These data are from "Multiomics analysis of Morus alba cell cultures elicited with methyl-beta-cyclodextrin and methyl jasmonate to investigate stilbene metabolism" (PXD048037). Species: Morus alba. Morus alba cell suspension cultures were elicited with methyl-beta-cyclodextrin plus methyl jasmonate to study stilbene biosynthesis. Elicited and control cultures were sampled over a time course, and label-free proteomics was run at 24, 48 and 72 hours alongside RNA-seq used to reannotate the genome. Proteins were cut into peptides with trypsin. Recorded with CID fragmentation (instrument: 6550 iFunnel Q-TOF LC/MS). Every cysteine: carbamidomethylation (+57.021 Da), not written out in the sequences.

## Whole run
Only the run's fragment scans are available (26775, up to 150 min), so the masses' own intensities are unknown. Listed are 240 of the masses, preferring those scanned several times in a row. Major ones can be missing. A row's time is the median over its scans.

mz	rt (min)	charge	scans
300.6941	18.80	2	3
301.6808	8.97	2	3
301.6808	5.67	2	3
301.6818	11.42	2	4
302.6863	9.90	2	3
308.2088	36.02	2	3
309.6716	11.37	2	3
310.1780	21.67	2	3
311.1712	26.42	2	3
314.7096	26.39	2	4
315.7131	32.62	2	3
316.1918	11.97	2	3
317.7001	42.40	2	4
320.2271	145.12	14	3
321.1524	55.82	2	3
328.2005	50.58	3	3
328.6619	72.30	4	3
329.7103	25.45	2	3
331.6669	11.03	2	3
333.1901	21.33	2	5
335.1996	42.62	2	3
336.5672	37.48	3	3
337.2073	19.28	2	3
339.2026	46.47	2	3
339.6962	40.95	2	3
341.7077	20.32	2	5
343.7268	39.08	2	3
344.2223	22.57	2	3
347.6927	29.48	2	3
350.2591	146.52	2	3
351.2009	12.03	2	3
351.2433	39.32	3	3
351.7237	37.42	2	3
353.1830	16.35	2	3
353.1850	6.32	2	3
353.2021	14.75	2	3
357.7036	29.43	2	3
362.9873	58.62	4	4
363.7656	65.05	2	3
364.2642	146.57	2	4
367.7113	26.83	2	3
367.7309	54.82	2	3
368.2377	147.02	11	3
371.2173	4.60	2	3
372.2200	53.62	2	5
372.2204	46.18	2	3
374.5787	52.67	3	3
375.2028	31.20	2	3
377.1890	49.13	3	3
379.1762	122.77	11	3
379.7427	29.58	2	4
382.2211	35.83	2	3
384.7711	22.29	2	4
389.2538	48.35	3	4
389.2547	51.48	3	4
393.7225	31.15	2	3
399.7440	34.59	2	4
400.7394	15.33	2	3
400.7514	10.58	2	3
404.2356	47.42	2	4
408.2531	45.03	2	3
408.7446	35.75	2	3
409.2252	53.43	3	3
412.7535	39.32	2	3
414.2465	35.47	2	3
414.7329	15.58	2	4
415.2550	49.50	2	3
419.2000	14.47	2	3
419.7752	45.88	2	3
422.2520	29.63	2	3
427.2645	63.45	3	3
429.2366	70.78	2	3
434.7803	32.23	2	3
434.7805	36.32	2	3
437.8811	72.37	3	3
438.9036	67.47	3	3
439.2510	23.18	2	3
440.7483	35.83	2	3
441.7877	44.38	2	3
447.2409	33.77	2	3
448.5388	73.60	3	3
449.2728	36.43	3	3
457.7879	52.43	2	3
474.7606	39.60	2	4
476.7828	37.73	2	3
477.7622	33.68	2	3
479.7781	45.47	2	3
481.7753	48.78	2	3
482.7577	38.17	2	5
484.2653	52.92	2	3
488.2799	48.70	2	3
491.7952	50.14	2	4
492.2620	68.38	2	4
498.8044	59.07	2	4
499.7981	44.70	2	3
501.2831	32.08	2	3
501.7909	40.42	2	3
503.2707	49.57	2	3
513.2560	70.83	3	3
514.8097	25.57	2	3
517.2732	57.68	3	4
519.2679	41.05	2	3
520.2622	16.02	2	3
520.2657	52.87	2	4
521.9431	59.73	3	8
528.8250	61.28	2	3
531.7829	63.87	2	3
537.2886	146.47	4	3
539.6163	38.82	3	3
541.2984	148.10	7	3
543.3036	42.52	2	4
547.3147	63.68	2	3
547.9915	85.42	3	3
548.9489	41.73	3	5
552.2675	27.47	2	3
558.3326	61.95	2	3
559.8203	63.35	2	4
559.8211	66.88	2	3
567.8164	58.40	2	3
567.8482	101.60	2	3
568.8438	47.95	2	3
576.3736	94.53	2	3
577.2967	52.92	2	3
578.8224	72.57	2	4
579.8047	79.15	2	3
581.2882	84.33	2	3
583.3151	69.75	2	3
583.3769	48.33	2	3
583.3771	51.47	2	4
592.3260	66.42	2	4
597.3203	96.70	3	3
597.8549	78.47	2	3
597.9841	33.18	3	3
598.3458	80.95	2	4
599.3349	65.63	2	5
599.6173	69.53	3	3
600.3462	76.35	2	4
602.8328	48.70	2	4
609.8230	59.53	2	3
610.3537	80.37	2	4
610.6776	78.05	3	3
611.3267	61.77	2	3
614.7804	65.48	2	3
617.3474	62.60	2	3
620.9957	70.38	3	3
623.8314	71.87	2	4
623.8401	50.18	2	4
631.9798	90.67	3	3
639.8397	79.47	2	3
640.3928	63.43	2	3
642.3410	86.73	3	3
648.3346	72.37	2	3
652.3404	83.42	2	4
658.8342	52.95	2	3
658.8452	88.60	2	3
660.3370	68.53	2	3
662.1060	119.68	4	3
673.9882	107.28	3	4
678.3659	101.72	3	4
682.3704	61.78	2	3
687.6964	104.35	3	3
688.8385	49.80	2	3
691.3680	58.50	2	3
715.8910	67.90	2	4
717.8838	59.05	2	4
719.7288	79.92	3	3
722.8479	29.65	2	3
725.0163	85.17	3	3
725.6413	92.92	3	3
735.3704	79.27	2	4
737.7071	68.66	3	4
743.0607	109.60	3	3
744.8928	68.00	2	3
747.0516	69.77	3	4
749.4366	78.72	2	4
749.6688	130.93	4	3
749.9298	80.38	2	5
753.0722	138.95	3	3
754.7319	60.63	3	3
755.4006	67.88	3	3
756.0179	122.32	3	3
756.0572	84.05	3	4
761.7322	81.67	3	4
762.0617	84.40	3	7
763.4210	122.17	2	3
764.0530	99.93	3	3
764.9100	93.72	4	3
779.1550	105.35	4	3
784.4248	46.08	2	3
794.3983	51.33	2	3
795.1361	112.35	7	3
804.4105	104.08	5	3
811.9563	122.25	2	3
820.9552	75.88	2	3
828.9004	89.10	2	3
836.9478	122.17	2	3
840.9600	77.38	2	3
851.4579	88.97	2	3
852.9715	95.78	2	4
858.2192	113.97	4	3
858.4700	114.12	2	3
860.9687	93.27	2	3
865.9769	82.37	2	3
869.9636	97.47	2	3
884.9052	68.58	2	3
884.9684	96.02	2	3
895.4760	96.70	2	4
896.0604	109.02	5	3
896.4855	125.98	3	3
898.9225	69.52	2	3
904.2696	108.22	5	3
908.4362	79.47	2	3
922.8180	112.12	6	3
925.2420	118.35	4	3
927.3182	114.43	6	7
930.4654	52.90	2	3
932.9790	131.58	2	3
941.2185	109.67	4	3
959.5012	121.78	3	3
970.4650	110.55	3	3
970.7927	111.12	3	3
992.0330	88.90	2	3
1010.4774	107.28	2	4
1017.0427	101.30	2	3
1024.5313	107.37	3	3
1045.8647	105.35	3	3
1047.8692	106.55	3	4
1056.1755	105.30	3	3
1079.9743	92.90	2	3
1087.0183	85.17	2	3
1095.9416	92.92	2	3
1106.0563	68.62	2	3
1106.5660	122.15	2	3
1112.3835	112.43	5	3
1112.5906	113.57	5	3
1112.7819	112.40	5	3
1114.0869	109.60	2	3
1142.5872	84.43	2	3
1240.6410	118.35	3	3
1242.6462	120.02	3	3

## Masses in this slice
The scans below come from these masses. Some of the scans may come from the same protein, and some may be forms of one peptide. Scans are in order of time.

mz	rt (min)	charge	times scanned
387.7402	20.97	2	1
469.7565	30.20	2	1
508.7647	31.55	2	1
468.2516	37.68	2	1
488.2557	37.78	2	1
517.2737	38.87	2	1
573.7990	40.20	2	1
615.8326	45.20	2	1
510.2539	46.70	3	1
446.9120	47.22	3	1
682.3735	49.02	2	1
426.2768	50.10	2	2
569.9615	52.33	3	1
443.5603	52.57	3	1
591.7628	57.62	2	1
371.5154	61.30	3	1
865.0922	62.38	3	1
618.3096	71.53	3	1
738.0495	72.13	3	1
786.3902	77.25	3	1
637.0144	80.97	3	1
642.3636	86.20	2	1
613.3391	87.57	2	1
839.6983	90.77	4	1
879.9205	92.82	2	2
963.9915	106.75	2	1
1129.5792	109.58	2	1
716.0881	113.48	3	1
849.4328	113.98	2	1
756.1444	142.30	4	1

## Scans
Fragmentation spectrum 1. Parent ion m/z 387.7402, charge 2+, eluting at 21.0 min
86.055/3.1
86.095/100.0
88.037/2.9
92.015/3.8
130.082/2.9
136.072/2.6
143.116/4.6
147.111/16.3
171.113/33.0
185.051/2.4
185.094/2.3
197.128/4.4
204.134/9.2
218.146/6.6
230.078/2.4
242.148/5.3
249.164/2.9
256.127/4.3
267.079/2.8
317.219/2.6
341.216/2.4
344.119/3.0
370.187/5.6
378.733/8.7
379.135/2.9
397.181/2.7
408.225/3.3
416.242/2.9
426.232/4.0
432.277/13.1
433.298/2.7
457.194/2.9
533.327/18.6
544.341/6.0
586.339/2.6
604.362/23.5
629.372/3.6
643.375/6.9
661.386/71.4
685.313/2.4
Marked peaks: y1 +K = 147.11; y2 +A = 218.15; y4 +TI = 432.28; y5 +T = 533.33; y6 +A = 604.36; y7 +G = 661.39; b2 +LG = 171.11; b3 +A = 242.15; y7-H2O = 643.38; b5-H2O = 426.23; a2 = 143.12; p-H2O^2+ = 378.73; imm. L/I = 86.10
Peptide call: LGATTIAK (almost certain, 99%)

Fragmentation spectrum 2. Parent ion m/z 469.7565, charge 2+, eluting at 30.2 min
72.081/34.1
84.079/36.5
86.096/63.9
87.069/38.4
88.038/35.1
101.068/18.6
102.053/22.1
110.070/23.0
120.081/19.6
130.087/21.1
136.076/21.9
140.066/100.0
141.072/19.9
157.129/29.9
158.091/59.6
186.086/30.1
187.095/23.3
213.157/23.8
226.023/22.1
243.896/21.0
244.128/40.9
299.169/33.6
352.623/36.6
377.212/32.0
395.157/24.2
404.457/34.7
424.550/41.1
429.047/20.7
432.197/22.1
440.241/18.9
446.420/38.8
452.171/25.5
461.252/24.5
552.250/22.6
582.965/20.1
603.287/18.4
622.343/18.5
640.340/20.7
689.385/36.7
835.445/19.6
Marked peaks: none made
Peptide call: no peptide assigned

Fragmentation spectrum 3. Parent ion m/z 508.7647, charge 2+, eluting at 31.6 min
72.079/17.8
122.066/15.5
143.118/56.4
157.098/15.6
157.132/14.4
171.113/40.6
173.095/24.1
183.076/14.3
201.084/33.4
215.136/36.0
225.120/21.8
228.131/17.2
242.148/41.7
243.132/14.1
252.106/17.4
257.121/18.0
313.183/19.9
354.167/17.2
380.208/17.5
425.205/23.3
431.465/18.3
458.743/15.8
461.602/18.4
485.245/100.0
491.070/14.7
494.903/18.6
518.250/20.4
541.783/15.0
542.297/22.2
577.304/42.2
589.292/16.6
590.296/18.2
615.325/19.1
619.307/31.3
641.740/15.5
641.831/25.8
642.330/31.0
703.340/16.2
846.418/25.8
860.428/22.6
Marked peaks: y4 = 518.25; y5 +A = 589.29; y6 +N = 703.34; b2 +GL = 171.11; b3 +A = 242.15; b4 +A = 313.18; a2 = 143.12; int AAN = 257.12; y5 M+1 = 590.30
Peptide call: GLAANADDLR as its M+1 isotope (almost certain, 99%)

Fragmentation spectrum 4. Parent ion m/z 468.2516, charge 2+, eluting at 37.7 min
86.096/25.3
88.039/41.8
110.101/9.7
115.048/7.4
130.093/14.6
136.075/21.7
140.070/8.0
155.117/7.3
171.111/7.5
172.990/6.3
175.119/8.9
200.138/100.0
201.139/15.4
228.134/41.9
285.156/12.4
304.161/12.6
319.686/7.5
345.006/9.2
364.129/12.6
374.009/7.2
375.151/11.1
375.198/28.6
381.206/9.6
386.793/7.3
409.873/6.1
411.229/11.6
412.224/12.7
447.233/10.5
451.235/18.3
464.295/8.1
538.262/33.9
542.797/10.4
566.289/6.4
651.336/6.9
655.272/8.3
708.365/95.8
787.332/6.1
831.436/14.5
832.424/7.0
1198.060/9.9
Marked peaks: y1 +R = 175.12; y2 +E = 304.16; y3 +A = 375.20; y4 +Y = 538.26; y6 +GL = 708.37; y7^2+ +L = 411.23; b2 +NL = 228.13; b3 +G = 285.16; a2 = 200.14; int LG = 171.11; imm. L/I = 86.10; imm. Y = 136.08
Peptide call: NLGLYAER (almost certain, 99%)

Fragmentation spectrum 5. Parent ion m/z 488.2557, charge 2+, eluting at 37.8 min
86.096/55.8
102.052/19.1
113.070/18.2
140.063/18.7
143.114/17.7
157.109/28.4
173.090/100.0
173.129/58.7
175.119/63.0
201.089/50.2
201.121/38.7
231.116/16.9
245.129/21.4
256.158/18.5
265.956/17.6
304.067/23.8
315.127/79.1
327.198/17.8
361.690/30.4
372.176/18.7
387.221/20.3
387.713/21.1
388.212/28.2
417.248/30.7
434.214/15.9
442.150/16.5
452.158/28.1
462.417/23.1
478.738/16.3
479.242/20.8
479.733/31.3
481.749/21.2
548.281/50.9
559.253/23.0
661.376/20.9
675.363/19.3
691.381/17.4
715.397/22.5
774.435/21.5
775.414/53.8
Marked peaks: y1 +R = 175.12; y3 +LE = 417.25; y4 +M = 548.28; y5 +L = 661.38; y6 +N = 775.41; y6^2+ = 388.21; b2 +AE = 201.09; b3 +N = 315.13; b5 +LM = 559.25; y1-H2O = 157.11; a2 = 173.09; p-H2O^2+ = 479.24; p-NH3^2+ = 479.73; imm. L/I = 86.10
Peptide call: AENLMLER (highly likely, 90%)

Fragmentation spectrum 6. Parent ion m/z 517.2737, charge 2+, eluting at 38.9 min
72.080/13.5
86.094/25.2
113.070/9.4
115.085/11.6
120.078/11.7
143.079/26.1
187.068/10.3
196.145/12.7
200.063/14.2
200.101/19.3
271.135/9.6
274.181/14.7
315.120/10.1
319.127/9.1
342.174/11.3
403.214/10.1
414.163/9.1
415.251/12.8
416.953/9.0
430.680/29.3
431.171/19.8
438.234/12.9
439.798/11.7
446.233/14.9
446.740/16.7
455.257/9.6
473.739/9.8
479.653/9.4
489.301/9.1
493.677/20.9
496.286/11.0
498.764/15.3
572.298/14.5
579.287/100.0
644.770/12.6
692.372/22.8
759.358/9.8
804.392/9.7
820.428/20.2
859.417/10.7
Marked peaks: y5 = 579.29; y6 +I = 692.37; y7 +Q = 820.43; y8^2+ +A = 446.23; b2 +AA = 143.08; b4 +AQ = 342.17; b5 +I = 455.26; b9 = 859.42; b5-NH3 = 438.23; a2 = 115.09; int AQ = 200.10; int AAQ = 271.14; imm. L/I = 86.09; imm. F = 120.08
Peptide call: AAAQIGEAFR (almost certain, 98%)

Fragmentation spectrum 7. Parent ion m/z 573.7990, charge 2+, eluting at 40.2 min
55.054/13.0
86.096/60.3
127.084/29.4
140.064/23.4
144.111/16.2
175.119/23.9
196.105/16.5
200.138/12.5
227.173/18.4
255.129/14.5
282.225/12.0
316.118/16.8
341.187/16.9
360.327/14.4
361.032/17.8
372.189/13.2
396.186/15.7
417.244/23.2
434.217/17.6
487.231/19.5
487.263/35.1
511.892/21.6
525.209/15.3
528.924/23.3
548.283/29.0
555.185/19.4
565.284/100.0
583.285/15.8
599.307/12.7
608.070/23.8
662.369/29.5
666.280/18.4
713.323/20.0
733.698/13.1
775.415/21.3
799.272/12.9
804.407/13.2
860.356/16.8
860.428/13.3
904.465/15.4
Compared with scan 5, this peptide measures about 171.09 Da heavier. The peaks in common include scan 5's y1, y3, y4 and y6.
Marked peaks: y1 +R = 175.12; y3 +LE = 417.24; y4 +M = 548.28; y6 +NL = 775.42; y7 +E = 904.47; b3 +K(carb)AE = 372.19; b5 +NL = 599.31; b6-NH3 = 713.32; a1 = 144.11; p-NH3^2+ = 565.28; imm. L/I = 86.10
Peptide call: K(carb)AENLMLER (highly likely, 85%)

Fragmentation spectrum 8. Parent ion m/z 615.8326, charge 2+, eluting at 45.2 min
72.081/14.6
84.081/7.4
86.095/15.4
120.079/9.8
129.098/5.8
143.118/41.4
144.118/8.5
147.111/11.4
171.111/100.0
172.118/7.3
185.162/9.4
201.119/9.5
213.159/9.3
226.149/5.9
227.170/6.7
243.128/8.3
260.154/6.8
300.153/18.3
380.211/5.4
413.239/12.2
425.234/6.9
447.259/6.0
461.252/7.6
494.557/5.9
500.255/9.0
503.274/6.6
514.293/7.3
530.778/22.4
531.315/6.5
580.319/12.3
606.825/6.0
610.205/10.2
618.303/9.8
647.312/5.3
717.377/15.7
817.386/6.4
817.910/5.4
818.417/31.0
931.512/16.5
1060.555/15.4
Marked peaks: y1 +K = 147.11; y4 +QVE = 503.27; y5 +D = 618.30; y6 +V = 717.38; y7 +T = 818.42; y8 +L = 931.51; y9 +E = 1060.56; y9^2+ = 530.78; y10^2+ +V = 580.32; b2 +AV = 171.11; b3 +E = 300.15; b4 +L = 413.24; b5 +T = 514.29; a2 = 143.12; p-H2O^2+ = 606.83; imm. V = 72.08; imm. K-NH3 = 84.08; imm. L/I = 86.10
Peptide call: AVELTVDQVEK (almost certain, 99%)

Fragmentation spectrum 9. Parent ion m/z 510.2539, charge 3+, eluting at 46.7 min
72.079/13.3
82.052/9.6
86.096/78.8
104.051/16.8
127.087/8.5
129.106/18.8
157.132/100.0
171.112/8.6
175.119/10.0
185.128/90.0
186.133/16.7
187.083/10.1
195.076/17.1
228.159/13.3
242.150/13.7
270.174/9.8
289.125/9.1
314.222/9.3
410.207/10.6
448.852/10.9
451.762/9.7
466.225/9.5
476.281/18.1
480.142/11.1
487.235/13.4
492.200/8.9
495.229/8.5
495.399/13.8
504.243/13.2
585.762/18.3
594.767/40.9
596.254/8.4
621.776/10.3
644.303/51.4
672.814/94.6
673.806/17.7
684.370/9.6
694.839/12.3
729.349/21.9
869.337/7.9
Marked peaks: y1 +R = 175.12; y4 +TSI = 476.28; y6 +AH = 684.37; y10^2+ = 594.77; y11^2+ +V = 644.30; y12^2+ +G = 672.81; y13^2+ +L = 729.35; b2 +AL = 185.13; b3 +G = 242.15; y10-H2O^2+ = 585.76; a2 = 157.13; p-H2O^3+ = 504.24; int LG = 171.11; imm. V = 72.08; imm. L/I = 86.10; imm. M = 104.05; b2 M+1 = 186.13
Peptide call: ALGVEEDMAHTSIR (almost certain, 99%)

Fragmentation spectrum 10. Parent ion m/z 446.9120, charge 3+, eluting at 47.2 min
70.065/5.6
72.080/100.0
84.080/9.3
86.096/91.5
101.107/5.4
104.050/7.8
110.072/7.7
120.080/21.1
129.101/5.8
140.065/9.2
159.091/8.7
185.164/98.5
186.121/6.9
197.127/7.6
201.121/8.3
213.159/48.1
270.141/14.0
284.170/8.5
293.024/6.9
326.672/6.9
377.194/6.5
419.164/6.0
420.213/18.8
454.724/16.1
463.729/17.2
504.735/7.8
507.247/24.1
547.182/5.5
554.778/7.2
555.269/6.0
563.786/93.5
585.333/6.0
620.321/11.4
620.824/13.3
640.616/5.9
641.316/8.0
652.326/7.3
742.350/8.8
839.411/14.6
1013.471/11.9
Marked peaks: y2 +HK = 284.17; y5 +WGN = 641.32; y6 +T = 742.35; y7 +P = 839.41; y7^2+ = 420.21; y8^2+ +S = 463.73; y9 +S = 1013.47; y9^2+ = 507.25; y10^2+ +I = 563.79; y11^2+ +L = 620.32; b2 +VL = 213.16; y1-H2O = 129.10; y8-H2O^2+ = 454.72; y10-H2O^2+ = 554.78; y10-NH3^2+ = 555.27; a2 = 185.16; imm. P = 70.07; imm. V = 72.08; imm. K-NH3 = 84.08; imm. L/I = 86.10; imm. K = 101.11; imm. H = 110.07; imm. W = 159.09; y11^2+ M+1 = 620.82
Peptide call: VLISSPTWGNHK (almost certain, 99%)

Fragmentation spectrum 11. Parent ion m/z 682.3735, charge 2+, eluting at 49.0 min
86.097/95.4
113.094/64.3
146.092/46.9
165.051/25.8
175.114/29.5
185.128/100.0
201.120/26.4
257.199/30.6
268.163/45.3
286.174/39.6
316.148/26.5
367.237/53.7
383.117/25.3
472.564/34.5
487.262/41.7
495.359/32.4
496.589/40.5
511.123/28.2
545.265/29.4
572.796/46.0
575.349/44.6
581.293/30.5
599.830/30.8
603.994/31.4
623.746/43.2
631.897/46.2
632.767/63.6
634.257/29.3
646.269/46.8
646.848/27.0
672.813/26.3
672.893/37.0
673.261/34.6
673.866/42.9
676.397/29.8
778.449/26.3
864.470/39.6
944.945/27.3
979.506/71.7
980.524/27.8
Marked peaks: y5 = 575.35; y6 +T = 676.40; y8 +ST = 864.47; y9 +D = 979.51; y12^2+ +ITV = 646.85; b2 +AI = 185.13; b3 +T = 286.17; b3-H2O = 268.16; b4-H2O = 367.24; p-NH3^2+ = 673.87; int TVD = 316.15; imm. L/I = 86.10
Peptide call: AITVDSTTSVTIR (almost certain, 99%)

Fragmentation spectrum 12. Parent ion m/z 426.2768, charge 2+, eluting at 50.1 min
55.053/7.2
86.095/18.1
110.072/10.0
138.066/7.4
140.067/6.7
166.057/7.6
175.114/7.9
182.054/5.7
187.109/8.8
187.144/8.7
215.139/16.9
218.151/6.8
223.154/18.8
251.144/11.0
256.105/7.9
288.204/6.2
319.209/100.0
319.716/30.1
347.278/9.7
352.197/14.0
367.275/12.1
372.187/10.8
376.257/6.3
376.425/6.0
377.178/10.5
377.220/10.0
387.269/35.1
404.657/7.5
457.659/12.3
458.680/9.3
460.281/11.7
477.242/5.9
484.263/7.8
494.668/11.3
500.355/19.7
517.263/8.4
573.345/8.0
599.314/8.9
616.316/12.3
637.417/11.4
Marked peaks: y3 +LVR = 387.27; y4 +I = 500.36; y5 +H = 637.42; y5^2+ = 319.21; b2 +TL = 215.14; b3 +H = 352.20; a2 = 187.14; imm. L/I = 86.10; imm. H = 110.07
Peptide call: TLHILVR (highly likely, 85%)

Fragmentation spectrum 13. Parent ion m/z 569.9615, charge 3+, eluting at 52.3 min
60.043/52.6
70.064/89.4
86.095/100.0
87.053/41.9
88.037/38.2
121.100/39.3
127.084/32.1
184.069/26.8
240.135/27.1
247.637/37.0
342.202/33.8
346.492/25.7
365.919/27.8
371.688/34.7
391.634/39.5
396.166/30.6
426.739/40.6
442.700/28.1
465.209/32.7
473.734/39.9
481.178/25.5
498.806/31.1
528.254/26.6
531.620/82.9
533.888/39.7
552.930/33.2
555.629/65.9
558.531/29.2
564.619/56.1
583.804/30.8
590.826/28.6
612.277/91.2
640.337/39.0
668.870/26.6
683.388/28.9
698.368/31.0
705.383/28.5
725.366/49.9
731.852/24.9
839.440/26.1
Marked peaks: y5 = 640.34; y10^2+ = 590.83; y14^3+ = 531.62; b8^2+ = 442.70; b13^2+ = 731.85; y4-NH3^2+ = 247.64; imm. P = 70.06; imm. L/I = 86.10
Peptide call: DPSGK(carb)EINALEQHVK (less likely, 20%); alternatively (carb)-DPSGKEINALEQHVK (less likely, 5%)

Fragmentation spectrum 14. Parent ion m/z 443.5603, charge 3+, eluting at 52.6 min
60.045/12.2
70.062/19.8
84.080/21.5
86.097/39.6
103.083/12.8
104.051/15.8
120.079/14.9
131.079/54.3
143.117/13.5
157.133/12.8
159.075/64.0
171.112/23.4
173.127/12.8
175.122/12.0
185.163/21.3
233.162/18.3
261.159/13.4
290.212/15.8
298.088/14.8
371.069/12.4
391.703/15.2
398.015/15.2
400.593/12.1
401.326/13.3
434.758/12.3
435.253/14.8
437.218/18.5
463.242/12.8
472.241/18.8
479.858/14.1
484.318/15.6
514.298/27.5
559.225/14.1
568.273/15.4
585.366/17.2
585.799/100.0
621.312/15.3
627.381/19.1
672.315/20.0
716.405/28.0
Marked peaks: y4 = 559.23; y5 +L = 672.32; y8^2+ +ASI = 472.24; y11^2+ +GGL = 585.80; y12^2+ +A = 621.31; b2 +SA = 159.08; a1 = 60.05; a2 = 131.08; int GL-CO = 143.12; int GL = 171.11; imm. K-NH3 = 84.08; imm. L/I = 86.10
Peptide call: SAGGLASILHCDK (about even, 45%)

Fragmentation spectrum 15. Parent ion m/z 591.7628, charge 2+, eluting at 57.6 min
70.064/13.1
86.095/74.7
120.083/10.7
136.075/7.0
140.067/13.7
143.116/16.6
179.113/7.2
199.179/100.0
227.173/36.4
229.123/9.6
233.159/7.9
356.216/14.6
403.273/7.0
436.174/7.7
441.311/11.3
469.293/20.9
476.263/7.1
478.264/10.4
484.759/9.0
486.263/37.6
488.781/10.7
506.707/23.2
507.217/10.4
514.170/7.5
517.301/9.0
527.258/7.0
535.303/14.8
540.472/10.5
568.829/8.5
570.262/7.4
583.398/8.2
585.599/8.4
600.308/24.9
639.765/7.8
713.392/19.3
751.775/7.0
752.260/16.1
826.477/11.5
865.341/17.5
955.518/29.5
Marked peaks: y6 = 752.26; y7 +I = 865.34; y8^2+ +F = 506.71; a2 = 143.12; imm. L/I = 86.10; imm. F = 120.08; imm. Y = 136.08
Peptide call: GLFIDSCYAH (about even, 50%)

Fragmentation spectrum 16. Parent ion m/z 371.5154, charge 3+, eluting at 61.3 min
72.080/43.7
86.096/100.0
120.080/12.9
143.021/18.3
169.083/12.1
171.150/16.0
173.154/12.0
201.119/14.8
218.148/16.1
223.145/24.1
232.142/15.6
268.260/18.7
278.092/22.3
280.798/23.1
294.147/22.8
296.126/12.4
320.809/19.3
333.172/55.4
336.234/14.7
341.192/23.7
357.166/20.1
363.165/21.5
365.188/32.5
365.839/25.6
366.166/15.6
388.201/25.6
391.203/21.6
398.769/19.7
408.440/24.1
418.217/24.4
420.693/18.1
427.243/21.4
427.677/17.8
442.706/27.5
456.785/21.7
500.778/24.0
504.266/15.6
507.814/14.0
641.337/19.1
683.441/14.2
Marked peaks: none made
Peptide call: unknown

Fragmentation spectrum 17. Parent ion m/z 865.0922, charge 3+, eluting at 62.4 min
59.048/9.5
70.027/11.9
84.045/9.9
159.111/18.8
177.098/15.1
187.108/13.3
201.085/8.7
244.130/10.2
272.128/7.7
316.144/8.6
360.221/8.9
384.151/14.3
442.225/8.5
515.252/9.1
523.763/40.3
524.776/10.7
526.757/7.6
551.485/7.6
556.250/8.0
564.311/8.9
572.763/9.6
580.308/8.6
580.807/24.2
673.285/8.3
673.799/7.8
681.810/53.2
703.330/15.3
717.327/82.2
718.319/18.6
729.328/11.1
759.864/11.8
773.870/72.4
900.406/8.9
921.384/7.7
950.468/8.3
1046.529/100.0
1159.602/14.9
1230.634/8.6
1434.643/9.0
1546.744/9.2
Marked peaks: none made
Peptide call: unidentified

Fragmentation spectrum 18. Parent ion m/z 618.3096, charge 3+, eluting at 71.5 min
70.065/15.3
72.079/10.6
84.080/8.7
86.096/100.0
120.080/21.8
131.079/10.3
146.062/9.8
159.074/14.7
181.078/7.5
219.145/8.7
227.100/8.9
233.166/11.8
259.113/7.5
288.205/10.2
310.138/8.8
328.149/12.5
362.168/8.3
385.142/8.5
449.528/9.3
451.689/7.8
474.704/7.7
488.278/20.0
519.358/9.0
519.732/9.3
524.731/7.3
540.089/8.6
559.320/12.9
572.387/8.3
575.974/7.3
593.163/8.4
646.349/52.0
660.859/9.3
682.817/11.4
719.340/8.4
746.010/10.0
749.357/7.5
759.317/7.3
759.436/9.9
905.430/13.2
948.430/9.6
Marked peaks: y2 +LR = 288.21; y4 +AE = 488.28; y5 +A = 559.32; y6 +S = 646.35; y7 +I = 759.44; b3 +VFD = 362.17; b6-NH3 = 759.32; a2 = 219.15; imm. V = 72.08; imm. L/I = 86.10; imm. F = 120.08
Peptide call: VFDK(carb)DQNGFISAAELR (less likely, 35%)

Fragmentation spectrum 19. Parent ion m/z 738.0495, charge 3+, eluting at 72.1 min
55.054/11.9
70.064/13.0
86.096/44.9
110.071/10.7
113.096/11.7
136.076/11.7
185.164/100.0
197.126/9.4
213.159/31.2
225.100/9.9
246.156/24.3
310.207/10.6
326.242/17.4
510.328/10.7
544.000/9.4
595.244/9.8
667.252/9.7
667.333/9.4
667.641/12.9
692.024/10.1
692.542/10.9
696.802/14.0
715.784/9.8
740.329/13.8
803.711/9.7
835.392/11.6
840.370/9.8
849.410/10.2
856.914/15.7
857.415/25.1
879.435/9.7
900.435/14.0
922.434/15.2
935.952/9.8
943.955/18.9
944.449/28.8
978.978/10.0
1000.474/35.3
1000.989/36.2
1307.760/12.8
Marked peaks: none made
Peptide call: unidentified

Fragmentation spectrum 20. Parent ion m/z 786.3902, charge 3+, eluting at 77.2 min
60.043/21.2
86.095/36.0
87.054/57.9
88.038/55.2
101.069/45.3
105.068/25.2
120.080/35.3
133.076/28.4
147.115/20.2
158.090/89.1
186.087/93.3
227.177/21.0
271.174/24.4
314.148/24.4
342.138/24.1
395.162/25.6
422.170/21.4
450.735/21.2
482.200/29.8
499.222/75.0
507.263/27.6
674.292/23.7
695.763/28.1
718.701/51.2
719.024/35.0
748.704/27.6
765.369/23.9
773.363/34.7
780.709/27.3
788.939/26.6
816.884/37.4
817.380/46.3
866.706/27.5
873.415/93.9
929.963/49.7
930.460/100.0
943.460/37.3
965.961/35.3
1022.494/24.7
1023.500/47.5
Marked peaks: y1 +K = 147.12; y3 +CD = 422.17; y8 = 943.46; y15^2+ = 773.36; y16^2+ +S = 816.88; y17^2+ +L = 873.42; y18^2+ +I = 929.96; y20^2+ +NA = 1022.49; b2 +NA = 186.09; b3 +Q = 314.15; b5 +NA = 499.22; b5-NH3 = 482.20; a1 = 87.05; a2 = 158.09; p-NH3^3+ = 780.71; int IL = 227.18; imm. L/I = 86.10; imm. D = 88.04; y16^2+ M+1 = 817.38; y18^2+ M+1 = 930.46
Peptide call: NAQNAILSGCSAGGLASILHCDK (highly likely, 90%)

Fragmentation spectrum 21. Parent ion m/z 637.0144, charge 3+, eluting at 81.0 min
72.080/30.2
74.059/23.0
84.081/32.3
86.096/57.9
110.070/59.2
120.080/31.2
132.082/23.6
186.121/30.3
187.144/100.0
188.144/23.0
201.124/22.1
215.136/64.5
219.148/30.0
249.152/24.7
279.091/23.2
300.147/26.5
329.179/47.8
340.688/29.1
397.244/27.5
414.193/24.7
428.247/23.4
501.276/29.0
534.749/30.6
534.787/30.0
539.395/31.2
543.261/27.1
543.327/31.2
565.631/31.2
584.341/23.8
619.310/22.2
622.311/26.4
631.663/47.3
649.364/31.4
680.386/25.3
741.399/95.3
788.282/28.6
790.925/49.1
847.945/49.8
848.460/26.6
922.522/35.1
Marked peaks: y5 = 543.33; y6 +H = 680.39; y7^2+ +L = 397.24; y11^2+ = 584.34; y14^2+ +GQE = 741.40; y15^2+ +V = 790.93; y16^2+ +N = 847.95; b2 +TL = 215.14; b3 +N = 329.18; b4 +V = 428.25; a1 = 74.06; a2 = 187.14; imm. V = 72.08; imm. L/I = 86.10; imm. H = 110.07; imm. F = 120.08
Peptide call: TLNVGQEVFGALHPTAVR (highly likely, 90%)

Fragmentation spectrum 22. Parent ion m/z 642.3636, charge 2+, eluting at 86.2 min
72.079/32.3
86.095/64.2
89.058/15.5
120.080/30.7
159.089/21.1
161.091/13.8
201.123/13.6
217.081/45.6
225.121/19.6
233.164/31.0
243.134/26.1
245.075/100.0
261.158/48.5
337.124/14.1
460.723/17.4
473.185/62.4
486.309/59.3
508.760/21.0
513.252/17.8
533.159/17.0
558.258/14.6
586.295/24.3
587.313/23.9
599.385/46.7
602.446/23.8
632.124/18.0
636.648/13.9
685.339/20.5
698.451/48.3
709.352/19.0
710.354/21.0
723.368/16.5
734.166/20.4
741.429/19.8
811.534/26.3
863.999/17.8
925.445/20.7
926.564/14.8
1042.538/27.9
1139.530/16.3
Marked peaks: y5 = 599.39; y6 +V = 698.45; y7 +I = 811.53; y8 +D = 926.56; b2 +DE = 245.08; b4 +LD = 473.19; b6 +IV = 685.34; a2 = 217.08; int EL-H2O = 225.12; int EL = 243.13; imm. V = 72.08; imm. L/I = 86.10
Peptide call: DELDIVIPTIR (almost certain, 99%)

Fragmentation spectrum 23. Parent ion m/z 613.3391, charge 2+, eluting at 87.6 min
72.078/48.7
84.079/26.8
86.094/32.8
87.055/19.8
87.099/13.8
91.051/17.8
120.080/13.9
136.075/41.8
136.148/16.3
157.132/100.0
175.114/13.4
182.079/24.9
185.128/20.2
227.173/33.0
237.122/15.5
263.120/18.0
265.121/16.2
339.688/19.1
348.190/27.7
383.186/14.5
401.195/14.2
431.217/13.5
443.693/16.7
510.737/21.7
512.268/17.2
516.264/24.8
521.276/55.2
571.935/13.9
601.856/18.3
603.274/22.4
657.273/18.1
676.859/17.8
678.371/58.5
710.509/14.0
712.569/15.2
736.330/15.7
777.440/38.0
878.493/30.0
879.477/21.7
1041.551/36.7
Marked peaks: y5 = 678.37; y5^2+ = 339.69; y6 +V = 777.44; y7 +T = 878.49; y8 +Y = 1041.55; y8^2+ = 521.28; b2 +AI = 185.13; b3 +Y = 348.19; y8-H2O^2+ = 512.27; a2 = 157.13; imm. V = 72.08; imm. L/I = 86.09; imm. F = 120.08; imm. Y = 136.08
Peptide call: AIYTVGFWIR (highly likely, 90%)

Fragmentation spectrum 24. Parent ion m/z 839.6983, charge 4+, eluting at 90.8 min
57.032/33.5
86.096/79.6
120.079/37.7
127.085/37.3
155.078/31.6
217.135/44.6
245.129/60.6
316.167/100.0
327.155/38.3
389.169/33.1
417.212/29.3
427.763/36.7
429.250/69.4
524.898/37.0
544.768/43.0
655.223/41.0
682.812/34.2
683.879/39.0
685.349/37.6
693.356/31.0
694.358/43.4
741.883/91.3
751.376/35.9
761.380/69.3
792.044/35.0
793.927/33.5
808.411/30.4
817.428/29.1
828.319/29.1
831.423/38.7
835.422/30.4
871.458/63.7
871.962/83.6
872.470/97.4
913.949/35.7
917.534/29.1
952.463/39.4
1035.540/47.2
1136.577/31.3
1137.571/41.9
Marked peaks: y7^2+ = 427.76; y12^2+ = 683.88; y15^2+ +PDY = 871.46; b7 = 694.36; b11^2+ = 544.77; b14^2+ +WLN = 751.38; b17^2+ +IPD = 913.95; b22^3+ = 792.04; b13-H2O^2+ = 685.35; p-NH3^4+ = 835.42; imm. L/I = 86.10; y15^2+ M+1 = 871.96; y15^2+ M+2 = 872.47
Peptide call: EGVHTAVSHGLWLNIPDYDAPTQLVKPLER (about even, 60%)

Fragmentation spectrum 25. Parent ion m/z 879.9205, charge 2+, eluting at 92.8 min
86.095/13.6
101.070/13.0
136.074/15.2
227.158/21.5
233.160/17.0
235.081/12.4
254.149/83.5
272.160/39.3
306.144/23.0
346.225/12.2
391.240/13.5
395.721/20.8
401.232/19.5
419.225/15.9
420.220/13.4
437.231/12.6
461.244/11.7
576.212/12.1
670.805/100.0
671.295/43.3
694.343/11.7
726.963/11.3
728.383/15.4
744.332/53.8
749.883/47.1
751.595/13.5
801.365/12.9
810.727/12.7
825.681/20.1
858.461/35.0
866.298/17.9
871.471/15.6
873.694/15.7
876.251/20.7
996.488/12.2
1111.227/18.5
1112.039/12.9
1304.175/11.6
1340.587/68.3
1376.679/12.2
Marked peaks: y11 = 1340.59; y12^2+ +F = 744.33; b3 +GTL = 272.16; b4 +F = 419.23; b3-H2O = 254.15; imm. L/I = 86.10
Peptide call: GTLFPMCGMNLTFNR (about even, 60%)

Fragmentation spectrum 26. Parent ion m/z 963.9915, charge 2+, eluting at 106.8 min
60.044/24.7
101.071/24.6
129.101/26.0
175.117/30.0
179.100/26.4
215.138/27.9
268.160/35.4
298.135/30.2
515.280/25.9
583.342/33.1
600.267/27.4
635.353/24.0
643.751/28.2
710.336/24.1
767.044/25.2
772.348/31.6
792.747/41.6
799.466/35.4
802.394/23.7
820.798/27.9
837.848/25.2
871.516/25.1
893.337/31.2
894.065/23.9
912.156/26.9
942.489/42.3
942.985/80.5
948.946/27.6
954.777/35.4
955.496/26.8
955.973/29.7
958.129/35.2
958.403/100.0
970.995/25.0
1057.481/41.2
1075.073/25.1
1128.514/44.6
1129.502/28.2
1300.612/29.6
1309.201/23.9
Marked peaks: y1 +R = 175.12; y4 +FYD = 600.27; y7 +GDW = 958.40; y8 +V = 1057.48; y9 +A = 1128.51; b8 = 799.47
Peptide call: LGATTIAK(carb)AVGDWFYDR (less likely, 35%)

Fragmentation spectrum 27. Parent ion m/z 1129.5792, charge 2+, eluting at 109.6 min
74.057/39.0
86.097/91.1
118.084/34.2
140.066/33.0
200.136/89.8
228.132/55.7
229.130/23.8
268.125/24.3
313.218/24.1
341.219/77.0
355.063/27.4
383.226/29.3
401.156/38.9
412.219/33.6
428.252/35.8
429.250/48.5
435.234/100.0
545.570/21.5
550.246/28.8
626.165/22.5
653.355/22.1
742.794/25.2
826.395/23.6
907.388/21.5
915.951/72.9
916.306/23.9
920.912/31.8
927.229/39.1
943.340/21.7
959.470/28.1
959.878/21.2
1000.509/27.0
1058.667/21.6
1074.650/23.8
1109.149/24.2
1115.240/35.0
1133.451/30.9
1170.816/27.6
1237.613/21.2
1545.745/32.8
Marked peaks: y3 +PYR = 435.23; y6 +LYD = 826.40; y12 = 1545.75; y15^2+ +PST = 915.95; y16^2+ +S = 959.47; b2 +NL = 228.13; b3 +L = 341.22; b4 +S = 428.25; a2 = 200.14; a3 = 313.22; imm. L/I = 86.10
Peptide call: NLLSPSTPLFFNTLYDPYR (more likely than not, 75%)

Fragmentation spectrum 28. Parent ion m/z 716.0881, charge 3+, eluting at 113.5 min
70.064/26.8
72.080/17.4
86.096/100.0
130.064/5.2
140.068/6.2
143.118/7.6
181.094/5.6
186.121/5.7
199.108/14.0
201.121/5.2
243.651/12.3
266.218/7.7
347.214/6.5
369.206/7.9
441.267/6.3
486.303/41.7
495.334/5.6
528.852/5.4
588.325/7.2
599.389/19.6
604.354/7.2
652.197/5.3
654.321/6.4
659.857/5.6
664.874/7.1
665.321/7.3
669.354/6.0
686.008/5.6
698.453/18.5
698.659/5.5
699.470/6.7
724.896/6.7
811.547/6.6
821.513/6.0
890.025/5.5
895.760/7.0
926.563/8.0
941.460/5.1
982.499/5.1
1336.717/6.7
Marked peaks: y4 = 486.30; y4^2+ = 243.65; y5 +I = 599.39; y6 +V = 698.45; y7 +I = 811.55; y8 +D = 926.56; b13^2+ = 724.90; y3-H2O^2+ = 186.12; b12-NH3^2+ = 659.86; a2 = 143.12; int PT = 199.11; int LDIV = 441.27; imm. P = 70.06; imm. V = 72.08; imm. L/I = 86.10
Peptide call: VAPTPLLK(carb)DELDIVIPTIR (less likely, 35%)

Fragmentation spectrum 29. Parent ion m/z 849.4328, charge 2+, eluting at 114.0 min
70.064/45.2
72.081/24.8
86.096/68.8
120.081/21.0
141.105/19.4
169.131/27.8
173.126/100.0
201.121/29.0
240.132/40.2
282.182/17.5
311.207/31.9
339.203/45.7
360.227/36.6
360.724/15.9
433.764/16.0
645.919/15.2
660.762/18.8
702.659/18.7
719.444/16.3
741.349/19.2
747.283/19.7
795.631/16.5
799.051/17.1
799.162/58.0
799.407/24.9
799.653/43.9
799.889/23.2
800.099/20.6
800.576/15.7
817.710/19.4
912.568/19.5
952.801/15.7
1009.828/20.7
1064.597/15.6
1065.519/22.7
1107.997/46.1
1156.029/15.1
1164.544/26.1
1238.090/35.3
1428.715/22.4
Marked peaks: none made
Peptide call: no reliable match

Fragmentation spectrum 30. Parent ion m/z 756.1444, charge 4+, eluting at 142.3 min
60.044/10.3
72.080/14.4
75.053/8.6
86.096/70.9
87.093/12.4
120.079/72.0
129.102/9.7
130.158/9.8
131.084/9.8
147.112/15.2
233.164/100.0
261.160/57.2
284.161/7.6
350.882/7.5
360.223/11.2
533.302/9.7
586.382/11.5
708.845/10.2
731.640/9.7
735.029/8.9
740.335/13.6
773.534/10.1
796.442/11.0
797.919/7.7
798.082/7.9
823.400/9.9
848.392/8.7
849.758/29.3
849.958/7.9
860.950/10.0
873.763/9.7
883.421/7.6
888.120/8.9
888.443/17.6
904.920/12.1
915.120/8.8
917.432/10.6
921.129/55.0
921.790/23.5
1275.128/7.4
Marked peaks: y1 +K = 147.11; y6 = 586.38; b2 +FL = 261.16; b3 +V = 360.22; y1-H2O = 129.10; a2 = 233.16; imm. V = 72.08; imm. L/I = 86.10; imm. F = 120.08
Peptide call: FLVDPQTEGIILIGEIGGTAEEDAAALIK with a calcium ion in place of two protons (+37.947 Da) (unlocalised) (less likely, 25%)

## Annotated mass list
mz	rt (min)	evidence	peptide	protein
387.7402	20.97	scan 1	LGATTIAK	Pectin acetylesterase (W9SIN9)
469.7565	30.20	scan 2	unknown	-
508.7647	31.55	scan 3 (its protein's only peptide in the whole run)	GLAANADDLR as its M+1 isotope	Putative plastid-lipid-associated protein 6 (W9RJ49) (rests on one peptide)
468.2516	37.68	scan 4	NLGLYAER	Aspartate aminotransferase (W9QJN2)
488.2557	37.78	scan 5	AENLMLER	Aspartate aminotransferase (W9QJN2)
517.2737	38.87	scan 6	AAAQIGEAFR	glycine--tRNA ligase (W9RM55)
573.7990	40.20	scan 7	K(carb)AENLMLER	Aspartate aminotransferase (W9QJN2)
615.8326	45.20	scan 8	AVELTVDQVEK	cysteine desulfurase (W9RYP8)
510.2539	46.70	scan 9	ALGVEEDMAHTSIR	cysteine desulfurase (W9RYP8)
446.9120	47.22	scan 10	VLISSPTWGNHK	Aspartate aminotransferase (W9QJN2)
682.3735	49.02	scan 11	AITVDSTTSVTIR	glycine--tRNA ligase (W9RM55)
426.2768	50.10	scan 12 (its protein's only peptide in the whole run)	TLHILVR	Pentacotripeptide-repeat region of PRORP domain-containing protein (W9T0E2) (rests on one peptide)
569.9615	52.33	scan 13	DPSGK(carb)EINALEQHVK (only a guess)	UDP-arabinopyranose mutase (W9QXM6), if the peptide is right
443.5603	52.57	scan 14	SAGGLASILHCDK (only a guess)	Pectin acetylesterase (W9SIN9), if the peptide is right
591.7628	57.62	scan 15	GLFIDSCYAH (only a guess)	Pectin acetylesterase (W9SIN9), if the peptide is right
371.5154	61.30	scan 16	unknown	-
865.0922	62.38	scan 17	unknown	-
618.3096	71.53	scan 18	VFDK(carb)DQNGFISAAELR (only a guess)	Calmodulin-related protein (W9SI08), if the peptide is right
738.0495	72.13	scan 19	unknown	-
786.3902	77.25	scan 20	NAQNAILSGCSAGGLASILHCDK	Pectin acetylesterase (W9SIN9)
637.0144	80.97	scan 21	TLNVGQEVFGALHPTAVR	Reticulon-4-interacting protein 1 (W9RFJ4)
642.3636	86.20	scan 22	DELDIVIPTIR	UDP-arabinopyranose mutase (W9QXM6)
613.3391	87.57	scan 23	AIYTVGFWIR	Gamma carbonic anhydrase 1 (W9SCY1)
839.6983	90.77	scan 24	EGVHTAVSHGLWLNIPDYDAPTQLVKPLER (uncertain)	a variant or close relative of UDP-arabinopyranose mutase (W9QXM6), if the peptide is right
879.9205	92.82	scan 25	GTLFPMCGMNLTFNR (uncertain)	UDP-arabinopyranose mutase (W9QXM6), if the peptide is right
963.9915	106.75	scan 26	LGATTIAK(carb)AVGDWFYDR (only a guess)	Pectin acetylesterase (W9SIN9), if the peptide is right
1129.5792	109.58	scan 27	NLLSPSTPLFFNTLYDPYR (uncertain)	a variant or close relative of UDP-arabinopyranose mutase (W9QXM6), if the peptide is right
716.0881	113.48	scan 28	VAPTPLLK(carb)DELDIVIPTIR (only a guess)	UDP-arabinopyranose mutase (W9QXM6), if the peptide is right
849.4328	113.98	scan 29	unknown	-
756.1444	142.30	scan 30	FLVDPQTEGIILIGEIGGTAEEDAAALIK + a calcium ion in place of two protons (+37.947 Da) (site open) (only a guess)	Succinyl-CoA ligase [ADP-forming] subunit alpha-1 (W9QCM0), if the peptide is right

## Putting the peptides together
- Scans 1 and 20: 2 peptides of Pectin acetylesterase (L484_021346, W9SIN9, Morus notabilis). These scans cover residues 152-174 and 342-349 of its 386 residues. Scans 14, 15 and 26 may belong here too.
- Scans 4, 5, 7 and 10: 4 peptides of Aspartate aminotransferase (L484_014455, W9QJN2, Morus notabilis). These scans cover residues 115-123, 203-214 and 328-335 of its 482 residues.
- Scans 6 and 11: 2 peptides of glycine--tRNA ligase (L484_013137, W9RM55, Morus notabilis). These scans cover residues 281-290 and 633-645 of its 693 residues.
- Scans 8 and 9: 2 peptides of cysteine desulfurase (L484_007761, W9RYP8, Morus notabilis). These scans cover residues 395-408 and 423-433 of its 458 residues.